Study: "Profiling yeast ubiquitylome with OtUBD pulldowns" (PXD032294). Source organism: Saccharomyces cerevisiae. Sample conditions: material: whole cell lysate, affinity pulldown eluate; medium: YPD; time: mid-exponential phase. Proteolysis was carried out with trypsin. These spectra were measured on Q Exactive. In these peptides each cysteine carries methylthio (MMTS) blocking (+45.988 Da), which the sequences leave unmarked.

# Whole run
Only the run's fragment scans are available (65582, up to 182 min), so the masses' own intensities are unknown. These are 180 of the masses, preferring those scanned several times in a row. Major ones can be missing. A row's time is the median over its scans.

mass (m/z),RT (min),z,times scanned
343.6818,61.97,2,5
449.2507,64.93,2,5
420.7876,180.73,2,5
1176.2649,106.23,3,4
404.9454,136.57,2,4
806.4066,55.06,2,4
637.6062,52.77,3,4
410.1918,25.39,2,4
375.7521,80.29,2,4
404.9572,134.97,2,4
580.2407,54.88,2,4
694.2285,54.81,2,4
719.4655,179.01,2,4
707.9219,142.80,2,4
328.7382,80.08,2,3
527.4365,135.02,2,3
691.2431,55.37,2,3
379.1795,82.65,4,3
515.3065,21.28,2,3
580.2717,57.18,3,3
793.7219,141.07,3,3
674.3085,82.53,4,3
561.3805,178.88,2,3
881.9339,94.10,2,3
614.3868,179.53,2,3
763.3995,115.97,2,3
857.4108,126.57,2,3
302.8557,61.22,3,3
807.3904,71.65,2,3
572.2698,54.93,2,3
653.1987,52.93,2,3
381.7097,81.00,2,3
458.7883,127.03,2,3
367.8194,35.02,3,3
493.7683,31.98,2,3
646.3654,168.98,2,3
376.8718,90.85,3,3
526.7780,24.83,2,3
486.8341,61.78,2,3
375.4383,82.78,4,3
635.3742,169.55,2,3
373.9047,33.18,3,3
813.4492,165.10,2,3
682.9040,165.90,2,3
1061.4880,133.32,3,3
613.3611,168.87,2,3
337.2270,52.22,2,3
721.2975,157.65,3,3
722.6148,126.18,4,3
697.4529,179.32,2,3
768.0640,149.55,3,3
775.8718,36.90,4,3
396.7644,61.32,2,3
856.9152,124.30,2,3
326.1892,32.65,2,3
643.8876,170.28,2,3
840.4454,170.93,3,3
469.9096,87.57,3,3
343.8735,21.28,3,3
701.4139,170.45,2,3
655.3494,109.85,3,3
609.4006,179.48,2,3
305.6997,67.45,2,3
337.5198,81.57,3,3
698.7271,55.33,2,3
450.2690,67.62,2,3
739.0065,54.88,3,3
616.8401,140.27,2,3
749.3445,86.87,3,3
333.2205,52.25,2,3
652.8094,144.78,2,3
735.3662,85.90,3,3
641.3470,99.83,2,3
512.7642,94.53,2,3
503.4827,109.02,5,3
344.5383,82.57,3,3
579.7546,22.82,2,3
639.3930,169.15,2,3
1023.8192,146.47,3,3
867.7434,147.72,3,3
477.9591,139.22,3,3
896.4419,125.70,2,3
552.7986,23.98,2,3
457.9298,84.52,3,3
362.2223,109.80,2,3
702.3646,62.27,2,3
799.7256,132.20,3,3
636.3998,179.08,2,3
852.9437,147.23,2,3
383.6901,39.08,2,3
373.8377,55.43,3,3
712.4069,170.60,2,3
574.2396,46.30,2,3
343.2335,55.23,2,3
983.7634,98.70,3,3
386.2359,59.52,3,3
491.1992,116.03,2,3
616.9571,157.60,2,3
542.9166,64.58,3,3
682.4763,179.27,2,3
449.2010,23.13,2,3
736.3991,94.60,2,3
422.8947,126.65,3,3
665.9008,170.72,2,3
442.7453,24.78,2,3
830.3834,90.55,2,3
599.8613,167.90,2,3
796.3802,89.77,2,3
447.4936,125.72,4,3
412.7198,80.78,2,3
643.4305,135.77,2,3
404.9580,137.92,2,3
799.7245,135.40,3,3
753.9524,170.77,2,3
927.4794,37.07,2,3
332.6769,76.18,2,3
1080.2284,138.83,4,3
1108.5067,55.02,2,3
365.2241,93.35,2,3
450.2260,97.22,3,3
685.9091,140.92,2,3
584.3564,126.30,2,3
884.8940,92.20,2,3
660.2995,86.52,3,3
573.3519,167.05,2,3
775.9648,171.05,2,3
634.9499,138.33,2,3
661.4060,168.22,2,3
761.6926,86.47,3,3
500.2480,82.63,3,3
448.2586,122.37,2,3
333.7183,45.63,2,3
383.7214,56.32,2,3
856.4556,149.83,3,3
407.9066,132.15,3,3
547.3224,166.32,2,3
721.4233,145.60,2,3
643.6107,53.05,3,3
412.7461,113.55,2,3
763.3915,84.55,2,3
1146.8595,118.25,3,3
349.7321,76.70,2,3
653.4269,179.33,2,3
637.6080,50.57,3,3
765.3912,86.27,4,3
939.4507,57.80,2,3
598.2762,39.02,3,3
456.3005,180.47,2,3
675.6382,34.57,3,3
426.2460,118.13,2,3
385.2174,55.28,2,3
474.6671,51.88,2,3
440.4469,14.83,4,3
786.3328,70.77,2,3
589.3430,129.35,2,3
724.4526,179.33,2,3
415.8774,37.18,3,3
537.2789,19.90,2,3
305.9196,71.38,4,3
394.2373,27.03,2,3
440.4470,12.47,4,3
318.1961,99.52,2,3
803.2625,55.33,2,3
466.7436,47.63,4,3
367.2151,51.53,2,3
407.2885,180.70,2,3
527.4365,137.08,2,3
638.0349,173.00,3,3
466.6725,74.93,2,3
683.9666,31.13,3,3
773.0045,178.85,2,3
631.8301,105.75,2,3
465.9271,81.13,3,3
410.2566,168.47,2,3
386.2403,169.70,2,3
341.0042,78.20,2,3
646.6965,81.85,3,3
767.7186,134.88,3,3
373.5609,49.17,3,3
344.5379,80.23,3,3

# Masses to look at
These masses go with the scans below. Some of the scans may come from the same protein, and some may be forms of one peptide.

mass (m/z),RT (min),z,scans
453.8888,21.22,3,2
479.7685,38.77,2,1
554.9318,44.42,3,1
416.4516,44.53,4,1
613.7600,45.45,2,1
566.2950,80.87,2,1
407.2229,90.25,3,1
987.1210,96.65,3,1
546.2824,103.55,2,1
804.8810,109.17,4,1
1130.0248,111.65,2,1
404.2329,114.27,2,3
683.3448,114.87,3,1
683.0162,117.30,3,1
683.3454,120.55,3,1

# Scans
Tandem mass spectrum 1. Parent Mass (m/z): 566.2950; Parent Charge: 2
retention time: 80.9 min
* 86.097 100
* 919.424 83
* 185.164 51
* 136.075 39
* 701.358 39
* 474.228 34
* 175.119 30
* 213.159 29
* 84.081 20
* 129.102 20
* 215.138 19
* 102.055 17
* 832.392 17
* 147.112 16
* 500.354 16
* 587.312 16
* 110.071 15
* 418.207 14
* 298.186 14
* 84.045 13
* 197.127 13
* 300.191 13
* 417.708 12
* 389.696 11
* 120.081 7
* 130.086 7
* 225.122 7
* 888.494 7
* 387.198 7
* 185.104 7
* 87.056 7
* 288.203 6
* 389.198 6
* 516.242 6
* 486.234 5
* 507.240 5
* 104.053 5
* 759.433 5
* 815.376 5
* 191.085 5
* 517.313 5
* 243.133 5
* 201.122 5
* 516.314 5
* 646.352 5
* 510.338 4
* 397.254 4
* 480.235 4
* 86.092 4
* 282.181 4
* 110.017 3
Fragment assignments:
86.097  imm(L/I)
919.424  y_8
185.164  a_2
701.358  y_6
474.228  y_4
175.119  y_1
213.159  b_2
832.392  y_7
587.312  y_5
300.191  b_3
387.198  y_3
87.056  imm(N)
104.053  imm(M)
815.376  y_7-17
201.122  internal LS
282.181  b_3-18
Leading candidate: VLSMNISPDR, 99%

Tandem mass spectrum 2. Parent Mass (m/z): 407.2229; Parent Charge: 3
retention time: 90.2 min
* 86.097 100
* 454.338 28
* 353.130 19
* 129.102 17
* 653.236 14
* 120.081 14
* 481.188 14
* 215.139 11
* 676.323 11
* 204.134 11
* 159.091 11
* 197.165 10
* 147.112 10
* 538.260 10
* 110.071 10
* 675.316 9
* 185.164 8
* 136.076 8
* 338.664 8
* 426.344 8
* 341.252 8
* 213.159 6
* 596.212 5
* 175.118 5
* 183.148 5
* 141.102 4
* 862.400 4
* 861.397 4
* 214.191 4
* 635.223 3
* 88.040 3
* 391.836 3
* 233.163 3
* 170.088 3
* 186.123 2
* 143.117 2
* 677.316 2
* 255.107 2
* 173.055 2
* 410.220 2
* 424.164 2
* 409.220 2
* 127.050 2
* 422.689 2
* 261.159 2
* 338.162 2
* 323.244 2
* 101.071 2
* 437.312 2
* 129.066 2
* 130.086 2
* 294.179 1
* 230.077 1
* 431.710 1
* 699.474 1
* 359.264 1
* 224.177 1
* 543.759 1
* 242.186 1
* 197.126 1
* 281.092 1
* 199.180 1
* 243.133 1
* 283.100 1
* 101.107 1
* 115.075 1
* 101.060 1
Fragment assignments:
86.097  imm(L/I)
454.338  b_4
353.130  y_3
129.102  y_1-18
653.236  y_7
481.188  y_5
204.134  y_2
147.112  y_1
185.164  internal IV-28
426.344  a_4
341.252  b_3
213.159  internal IV
596.212  y_6
861.397  y_9-18
214.191  a_2
635.223  y_7-18
88.040  imm(D)
186.123  y_2-18
173.055  internal GD
424.164  y_4
323.244  b_3-18
101.071  internal GA-28
437.312  b_4-17
129.066  internal GA
130.086  y_1-17
230.077  internal GDG
224.177  b_2-18
242.186  b_2
101.107  a_1
Leading candidate: KIVILGDGACGK, 65%; or KLVIIGDGACGK, 35%
Leucine and isoleucine cannot be told apart here.

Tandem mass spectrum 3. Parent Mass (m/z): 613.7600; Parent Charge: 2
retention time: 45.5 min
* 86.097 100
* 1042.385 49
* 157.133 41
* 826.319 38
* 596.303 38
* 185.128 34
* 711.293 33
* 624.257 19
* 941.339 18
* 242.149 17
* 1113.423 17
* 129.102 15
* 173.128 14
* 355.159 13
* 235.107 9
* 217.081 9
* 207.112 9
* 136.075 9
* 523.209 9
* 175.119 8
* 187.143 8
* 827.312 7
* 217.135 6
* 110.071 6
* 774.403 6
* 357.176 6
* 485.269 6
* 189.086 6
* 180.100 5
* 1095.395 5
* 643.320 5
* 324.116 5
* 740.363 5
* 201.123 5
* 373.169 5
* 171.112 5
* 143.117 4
Fragment assignments:
86.097  imm(L/I)
1042.385  y_9
157.133  a_2
826.319  y_7
185.128  b_2
711.293  y_6
624.257  y_5
941.339  y_8
1113.423  y_10
217.081  internal TD
523.209  y_4
175.119  y_1
189.086  internal ST
324.116  y_2
Leading candidate: IATDDSTAQCR, 99%

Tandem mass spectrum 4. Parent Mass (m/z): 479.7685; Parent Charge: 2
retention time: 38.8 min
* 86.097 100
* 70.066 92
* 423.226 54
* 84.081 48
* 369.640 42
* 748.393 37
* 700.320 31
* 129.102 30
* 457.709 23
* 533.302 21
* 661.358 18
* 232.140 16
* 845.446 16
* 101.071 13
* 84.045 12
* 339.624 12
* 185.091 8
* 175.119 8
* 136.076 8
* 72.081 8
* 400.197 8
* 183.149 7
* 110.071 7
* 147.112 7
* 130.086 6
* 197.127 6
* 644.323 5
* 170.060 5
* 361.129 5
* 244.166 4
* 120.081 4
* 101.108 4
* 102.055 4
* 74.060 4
Fragment assignments:
86.097  imm(L/I)
70.066  imm(P)
423.226  y_8^2+
748.393  y_7
533.302  y_5
661.358  y_6
845.446  y_8
101.071  imm(Q)
84.045  imm(Q-17)
185.091  internal PS
175.119  y_1
183.149  a_2
74.060  imm(T)
Leading candidate: IPSQGTISR, 90%

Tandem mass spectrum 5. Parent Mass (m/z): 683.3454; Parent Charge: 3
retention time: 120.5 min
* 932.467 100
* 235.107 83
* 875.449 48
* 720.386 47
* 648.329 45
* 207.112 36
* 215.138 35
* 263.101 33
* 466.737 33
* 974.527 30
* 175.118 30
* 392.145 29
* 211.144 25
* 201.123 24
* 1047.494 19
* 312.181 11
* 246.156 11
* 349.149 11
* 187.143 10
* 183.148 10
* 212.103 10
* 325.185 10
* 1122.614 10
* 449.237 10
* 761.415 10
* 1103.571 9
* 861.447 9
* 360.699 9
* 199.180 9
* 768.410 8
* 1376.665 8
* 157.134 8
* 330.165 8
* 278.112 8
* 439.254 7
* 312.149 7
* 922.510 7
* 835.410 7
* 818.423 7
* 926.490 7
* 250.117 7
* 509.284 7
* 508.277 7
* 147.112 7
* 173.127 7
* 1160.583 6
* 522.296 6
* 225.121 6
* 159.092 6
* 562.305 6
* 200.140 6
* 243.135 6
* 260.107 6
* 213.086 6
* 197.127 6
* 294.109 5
Fragment assignments:
932.467  y_8
235.107  b_2
720.386  y_6
207.112  a_2
215.138  internal TL
466.737  y_8^2+
175.118  y_1
211.144  internal PL
1047.494  y_9
312.181  y_2
349.149  b_3
187.143  internal TL-28
183.148  internal PL-28
212.103  internal NP
325.185  internal NPL
449.237  y_3
360.699  y_6^2+
1376.665  y_12
330.165  internal LDT
439.254  internal PLLD
835.410  y_7
1160.583  y_10
225.121  y_3^2+
213.086  internal DP
197.127  internal TL-18
Leading candidate: YANPLLDTLDPN[Deamidated]GTIHHR, 99%

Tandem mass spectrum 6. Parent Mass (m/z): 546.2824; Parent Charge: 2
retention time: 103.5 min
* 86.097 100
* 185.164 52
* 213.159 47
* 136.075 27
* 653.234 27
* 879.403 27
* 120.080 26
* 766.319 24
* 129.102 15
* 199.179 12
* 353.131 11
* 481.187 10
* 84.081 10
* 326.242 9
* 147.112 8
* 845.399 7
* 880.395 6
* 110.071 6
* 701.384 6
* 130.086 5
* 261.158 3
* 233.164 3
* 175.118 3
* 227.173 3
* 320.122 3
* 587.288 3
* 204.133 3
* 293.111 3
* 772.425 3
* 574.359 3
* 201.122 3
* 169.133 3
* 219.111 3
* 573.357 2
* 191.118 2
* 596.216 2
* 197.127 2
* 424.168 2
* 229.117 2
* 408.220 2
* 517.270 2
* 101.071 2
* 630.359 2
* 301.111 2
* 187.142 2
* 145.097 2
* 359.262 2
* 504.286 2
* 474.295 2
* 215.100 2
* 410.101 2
Fragment assignments:
86.097  imm(L/I)
185.164  a_2
213.159  b_2
653.234  y_7
879.403  y_9
766.319  y_8
129.102  y_1-18
199.179  internal IL-28
353.131  y_3
481.187  y_5
84.081  imm(K-17)
326.242  b_3
147.112  y_1
130.086  y_1-17
227.173  internal IL
204.133  y_2
596.216  y_6
424.168  y_4
301.111  internal GDGA
Leading candidate: IVILGDGACGK, 65%; or LVIIGDGACGK, 35%
Leucine and isoleucine cannot be told apart here.

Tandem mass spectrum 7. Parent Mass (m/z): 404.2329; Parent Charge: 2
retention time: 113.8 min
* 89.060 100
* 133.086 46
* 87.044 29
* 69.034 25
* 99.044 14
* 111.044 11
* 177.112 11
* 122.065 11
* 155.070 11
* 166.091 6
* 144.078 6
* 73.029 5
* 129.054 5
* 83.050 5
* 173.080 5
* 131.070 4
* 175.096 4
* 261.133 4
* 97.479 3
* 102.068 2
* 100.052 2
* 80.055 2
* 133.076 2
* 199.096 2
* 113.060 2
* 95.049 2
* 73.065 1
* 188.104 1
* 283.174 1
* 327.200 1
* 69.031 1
Fragment assignments: no assignments
Leading candidate: unknown

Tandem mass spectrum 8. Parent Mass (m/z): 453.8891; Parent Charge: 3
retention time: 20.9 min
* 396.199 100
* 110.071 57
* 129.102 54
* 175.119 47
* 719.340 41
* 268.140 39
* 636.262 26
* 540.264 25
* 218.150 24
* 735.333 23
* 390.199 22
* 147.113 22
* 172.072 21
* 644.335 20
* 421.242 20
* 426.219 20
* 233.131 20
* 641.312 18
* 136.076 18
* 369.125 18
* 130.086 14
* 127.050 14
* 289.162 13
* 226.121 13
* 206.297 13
Fragment assignments:
396.199  b_3
110.071  imm(H)
175.119  y_1
719.340  b_6
268.140  b_2
540.264  y_4
426.219  y_3
641.312  y_5
289.162  y_2
Leading candidate: [Gln->pyro-Glu]-QRQPPETNHNR, 99%

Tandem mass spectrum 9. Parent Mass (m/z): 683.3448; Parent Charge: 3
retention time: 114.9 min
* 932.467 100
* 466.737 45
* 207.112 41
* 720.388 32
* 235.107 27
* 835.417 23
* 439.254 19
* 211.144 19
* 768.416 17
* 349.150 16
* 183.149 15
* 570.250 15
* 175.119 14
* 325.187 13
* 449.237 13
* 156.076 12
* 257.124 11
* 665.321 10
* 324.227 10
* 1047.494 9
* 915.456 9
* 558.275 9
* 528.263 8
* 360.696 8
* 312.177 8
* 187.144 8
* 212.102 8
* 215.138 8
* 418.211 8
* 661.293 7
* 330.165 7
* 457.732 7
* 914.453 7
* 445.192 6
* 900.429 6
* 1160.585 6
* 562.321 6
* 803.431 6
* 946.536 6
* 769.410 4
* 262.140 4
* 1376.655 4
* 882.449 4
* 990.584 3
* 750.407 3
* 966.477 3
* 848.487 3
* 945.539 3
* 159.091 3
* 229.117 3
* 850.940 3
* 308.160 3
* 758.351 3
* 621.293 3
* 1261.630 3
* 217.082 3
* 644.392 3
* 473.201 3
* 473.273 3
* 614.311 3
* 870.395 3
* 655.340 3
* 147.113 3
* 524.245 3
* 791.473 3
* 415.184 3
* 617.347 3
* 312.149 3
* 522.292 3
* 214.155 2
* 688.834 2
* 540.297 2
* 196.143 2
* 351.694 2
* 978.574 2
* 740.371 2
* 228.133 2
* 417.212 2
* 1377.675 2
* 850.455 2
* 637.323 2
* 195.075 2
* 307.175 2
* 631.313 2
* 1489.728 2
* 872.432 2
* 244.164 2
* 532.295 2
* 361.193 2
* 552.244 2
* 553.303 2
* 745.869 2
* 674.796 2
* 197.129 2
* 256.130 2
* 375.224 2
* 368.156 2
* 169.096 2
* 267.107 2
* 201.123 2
Same precursor as scan 5, but 6 min earlier. Shared peaks include that scan's y_6, y_6^2+, y_7, y_8, y_8^2+, y_9, y_10 and y_12.
Fragment assignments:
932.467  y_8
466.737  y_8^2+
207.112  a_2
720.388  y_6
235.107  b_2
835.417  y_7
439.254  internal PLLD
211.144  internal PL
349.150  b_3
183.149  internal PL-28
175.119  y_1
325.187  internal NPL
449.237  y_3
324.227  internal PLL
1047.494  y_9
360.696  y_6^2+
312.177  y_2
187.144  internal TL-28
212.102  internal NP
215.138  internal TL
418.211  y_7^2+
330.165  internal LDT
457.732  y_8-18^2+
914.453  y_8-18
445.192  internal DTLD
1160.585  y_10
562.321  y_4
1376.655  y_12
229.117  internal LD
621.293  internal PN[Deamidated]GTIH
1261.630  y_11
217.082  internal DT
655.340  b_6-17
524.245  y_9^2+
688.834  y_12^2+
351.694  y_6-18^2+
631.313  y_11^2+
1489.728  y_13
197.129  internal TL-18
201.123  internal LD-28
Leading candidate: YANPLLDTLDPN[Deamidated]GTIHHR, 99%

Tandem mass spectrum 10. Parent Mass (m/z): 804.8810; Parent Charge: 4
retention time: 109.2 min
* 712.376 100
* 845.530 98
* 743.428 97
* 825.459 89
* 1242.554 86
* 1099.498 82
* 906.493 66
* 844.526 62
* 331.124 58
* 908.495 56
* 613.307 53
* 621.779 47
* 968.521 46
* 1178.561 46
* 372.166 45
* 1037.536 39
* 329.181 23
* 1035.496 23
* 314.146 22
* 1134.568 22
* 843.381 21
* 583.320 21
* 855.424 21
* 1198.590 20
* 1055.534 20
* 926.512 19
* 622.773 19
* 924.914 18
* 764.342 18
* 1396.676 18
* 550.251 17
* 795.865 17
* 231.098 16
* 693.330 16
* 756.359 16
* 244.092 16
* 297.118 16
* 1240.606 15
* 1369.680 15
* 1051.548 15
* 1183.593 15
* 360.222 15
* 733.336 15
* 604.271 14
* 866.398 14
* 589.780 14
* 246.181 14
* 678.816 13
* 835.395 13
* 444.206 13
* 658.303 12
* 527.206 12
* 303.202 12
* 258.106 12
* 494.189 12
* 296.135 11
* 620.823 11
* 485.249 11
Fragment assignments: no assignments
Leading candidate: unassigned

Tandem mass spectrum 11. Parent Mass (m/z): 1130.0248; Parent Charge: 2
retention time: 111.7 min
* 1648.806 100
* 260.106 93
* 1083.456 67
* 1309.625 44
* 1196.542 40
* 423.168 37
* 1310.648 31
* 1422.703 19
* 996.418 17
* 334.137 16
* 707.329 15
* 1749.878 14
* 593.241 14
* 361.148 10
Fragment assignments:
1648.806  y_17
260.106  b_2
1083.456  y_12
1309.625  y_14
1196.542  y_13
423.168  b_3
1422.703  y_15
996.418  y_11
707.329  y_8
1749.878  y_18
593.241  b_5-18
Leading candidate: MQYSTPEILLSSSDSGSNAGSK, 90%

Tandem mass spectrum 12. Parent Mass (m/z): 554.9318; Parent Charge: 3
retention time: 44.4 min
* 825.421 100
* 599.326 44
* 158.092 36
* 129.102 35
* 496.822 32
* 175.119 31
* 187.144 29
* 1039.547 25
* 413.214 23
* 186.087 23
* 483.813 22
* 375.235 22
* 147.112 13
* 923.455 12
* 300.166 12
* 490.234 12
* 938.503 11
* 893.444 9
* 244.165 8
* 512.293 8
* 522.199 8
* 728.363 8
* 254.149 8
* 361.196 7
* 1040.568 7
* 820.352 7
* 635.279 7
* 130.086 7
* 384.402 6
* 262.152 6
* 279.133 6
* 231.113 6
Fragment assignments:
825.421  y_7
599.326  y_5
158.092  a_2
175.119  y_1
1039.547  y_9
413.214  y_7^2+
186.087  b_2
375.235  y_3
300.166  y_5^2+
938.503  y_8
512.293  y_4
728.363  y_6
820.352  b_8-18
262.152  y_2
Leading candidate: NADDAHTIPESHLSR, 99%

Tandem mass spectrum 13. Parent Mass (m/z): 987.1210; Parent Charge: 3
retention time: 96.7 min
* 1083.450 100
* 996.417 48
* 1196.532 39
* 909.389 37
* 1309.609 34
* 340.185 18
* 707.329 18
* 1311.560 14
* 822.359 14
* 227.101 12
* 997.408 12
Against scan 11, the neutral mass is about 700.31 Da heavier. The peaks in common include scan 11's y_8, y_11, y_12, y_13 and y_14.
Fragment assignments:
1083.450  y_12
996.417  y_11
1196.532  y_13
909.389  y_10
1309.609  y_14
340.185  internal PEI
707.329  y_8
1311.560  b_12
822.359  y_9
227.101  internal PE
Leading candidate: ATPN[Deamidated]GDKM[Oxidation]QYSTPEILLSSSDSGSNAGSK, 85%

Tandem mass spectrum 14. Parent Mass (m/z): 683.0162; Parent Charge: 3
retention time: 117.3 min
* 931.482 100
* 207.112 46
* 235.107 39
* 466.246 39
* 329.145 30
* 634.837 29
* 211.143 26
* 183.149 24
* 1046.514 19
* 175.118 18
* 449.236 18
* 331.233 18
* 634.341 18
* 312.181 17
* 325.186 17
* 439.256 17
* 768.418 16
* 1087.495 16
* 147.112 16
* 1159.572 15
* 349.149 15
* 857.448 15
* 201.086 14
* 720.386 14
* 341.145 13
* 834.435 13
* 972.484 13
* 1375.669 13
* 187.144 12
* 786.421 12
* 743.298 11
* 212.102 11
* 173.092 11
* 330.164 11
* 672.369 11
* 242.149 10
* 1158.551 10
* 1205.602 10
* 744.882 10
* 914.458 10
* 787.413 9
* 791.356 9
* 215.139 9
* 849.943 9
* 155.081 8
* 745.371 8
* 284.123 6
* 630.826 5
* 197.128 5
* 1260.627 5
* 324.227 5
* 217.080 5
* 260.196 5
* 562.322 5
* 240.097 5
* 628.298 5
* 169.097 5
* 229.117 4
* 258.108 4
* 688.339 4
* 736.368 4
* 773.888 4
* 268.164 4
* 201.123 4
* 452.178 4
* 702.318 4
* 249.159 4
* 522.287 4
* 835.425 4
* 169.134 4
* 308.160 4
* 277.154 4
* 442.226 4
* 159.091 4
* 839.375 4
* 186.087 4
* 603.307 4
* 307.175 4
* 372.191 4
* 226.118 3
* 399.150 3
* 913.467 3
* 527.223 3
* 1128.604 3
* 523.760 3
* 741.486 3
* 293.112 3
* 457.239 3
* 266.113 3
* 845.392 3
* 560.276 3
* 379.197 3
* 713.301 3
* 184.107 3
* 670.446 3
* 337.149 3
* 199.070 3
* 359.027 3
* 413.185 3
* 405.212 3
Relative to scan 9, this peptide measures about 0.99 Da lighter. Recurring here: that scan's b_2, b_3, y_1, y_2, y_3, y_4 and y_6. Shifted by that mass, divided by the ion's charge: scan 9's y_7 to 834.435, y_8 to 931.482, y_8^2+ to 466.246, y_9 to 1046.514, y_9^2+ to 523.760.
Fragment assignments:
931.482  y_8
207.112  a_2
235.107  b_2
466.246  y_8^2+
211.143  internal PL
183.149  internal PL-28
1046.514  y_9
175.118  y_1
449.236  y_3
312.181  y_2
325.186  internal NPL
439.256  internal PLLD
349.149  b_3
720.386  y_6
834.435  y_7
1375.669  y_12
187.144  internal TL-28
212.102  internal NP
330.164  internal LDT
672.369  b_6
744.882  y_13^2+
914.458  y_8-17
215.139  internal TL
849.943  y_15^2+
630.826  y_11^2+
197.128  internal TL-18
1260.627  y_11
324.227  internal PLL
217.080  internal DT
562.322  y_4
229.117  internal LD
688.339  y_12^2+
736.368  y_13-17^2+
201.123  internal LD-28
186.087  internal AN
913.467  y_8-18
523.760  y_9^2+
457.239  y_8-18^2+
184.107  internal NP-28
199.070  internal DT-18
Leading candidate: YANPLLDTLDPNGTIHHR, 99%

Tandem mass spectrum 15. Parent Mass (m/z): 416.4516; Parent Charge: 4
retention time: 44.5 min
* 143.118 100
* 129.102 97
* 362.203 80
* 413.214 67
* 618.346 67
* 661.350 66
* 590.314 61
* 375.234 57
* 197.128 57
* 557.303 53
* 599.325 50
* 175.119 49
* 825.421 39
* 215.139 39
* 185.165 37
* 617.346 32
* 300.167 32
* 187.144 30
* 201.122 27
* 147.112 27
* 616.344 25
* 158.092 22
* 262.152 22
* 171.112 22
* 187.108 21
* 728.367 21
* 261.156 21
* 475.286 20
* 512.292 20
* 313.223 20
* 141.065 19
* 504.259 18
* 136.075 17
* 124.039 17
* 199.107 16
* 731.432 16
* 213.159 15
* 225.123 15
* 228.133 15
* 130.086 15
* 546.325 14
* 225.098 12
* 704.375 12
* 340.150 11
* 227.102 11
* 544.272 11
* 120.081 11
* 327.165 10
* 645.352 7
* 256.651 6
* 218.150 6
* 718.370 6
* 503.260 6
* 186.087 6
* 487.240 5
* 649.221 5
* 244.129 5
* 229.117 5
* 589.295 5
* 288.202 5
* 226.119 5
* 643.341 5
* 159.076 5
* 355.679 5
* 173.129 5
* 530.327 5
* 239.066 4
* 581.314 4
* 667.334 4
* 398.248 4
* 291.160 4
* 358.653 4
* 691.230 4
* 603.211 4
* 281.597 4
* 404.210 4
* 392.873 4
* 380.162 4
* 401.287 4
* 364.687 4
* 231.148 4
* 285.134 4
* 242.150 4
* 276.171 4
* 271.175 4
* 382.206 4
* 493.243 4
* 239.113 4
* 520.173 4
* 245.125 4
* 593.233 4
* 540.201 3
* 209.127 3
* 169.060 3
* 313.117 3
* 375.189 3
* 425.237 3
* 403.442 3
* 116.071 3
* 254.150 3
The same neutral mass as scan 12, at another charge and at about the same time. Recurring here: that scan's y_2, y_3, y_4, y_5, y_5^2+, y_6, y_7 and y_7^2+.
Fragment assignments:
413.214  y_7^2+
375.234  y_3
599.325  y_5
175.119  y_1
825.421  y_7
300.167  y_5^2+
158.092  a_2
262.152  y_2
728.367  y_6
512.292  y_4
256.651  y_4^2+
186.087  b_2
355.679  y_6-18^2+
581.314  y_5-18
291.160  y_5-18^2+
404.210  y_7-18^2+
392.873  y_10^3+
364.687  y_6^2+
493.243  y_13^3+
245.125  y_2-17
169.060  b_2-17
Leading candidate: NADDAHTIPESHLSR, 99%

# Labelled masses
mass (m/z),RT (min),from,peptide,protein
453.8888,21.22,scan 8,[Gln->pyro-Glu]-QRQPPETNHNR,PSR2
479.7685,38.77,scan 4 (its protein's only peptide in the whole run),IPSQGTISR,PDC2 (rests on one peptide)
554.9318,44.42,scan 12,NADDAHTIPESHLSR,FPS1
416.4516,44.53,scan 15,NADDAHTIPESHLSR,FPS1
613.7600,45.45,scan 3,IATDDSTAQCR,SPE1
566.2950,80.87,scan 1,VLSMNISPDR,SPE1
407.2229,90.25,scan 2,KIVILGDGACGK (I or L uncertain),RHO3 (or a close relative)
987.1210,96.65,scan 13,ATPN[Deamidated]GDKM[Oxidation]QYSTPEILLSSSDSGSNAGSK,PSR2
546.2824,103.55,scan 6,IVILGDGACGK (I or L uncertain),RHO3 (or a close relative)
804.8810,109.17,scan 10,unassigned,-
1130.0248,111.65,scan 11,MQYSTPEILLSSSDSGSNAGSK,PSR2
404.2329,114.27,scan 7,unassigned,-
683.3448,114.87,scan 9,YANPLLDTLDPN[Deamidated]GTIHHR,PSR2
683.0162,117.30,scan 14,YANPLLDTLDPNGTIHHR,PSR2
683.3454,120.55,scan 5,YANPLLDTLDPN[Deamidated]GTIHHR,PSR2

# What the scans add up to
- Scans 1 and 3: 2 peptides of Ornithine decarboxylase (SPE1, P08432). These scans cover residues 145-154 and 202-212 of its 466 residues.
- Scans 2 and 6: 2 peptides of GTP-binding protein RHO3 (RHO3, Q00245). These scans cover residues 18-29 of its 231 residues. Each could also come from a close relative.
- Scans 5, 8, 9, 11, 13 and 14: 4 peptides of Probable phosphatase PSR2 (PSR2, Q07949). These scans cover residues 20-30, 50-78 and 295-312 of its 397 residues.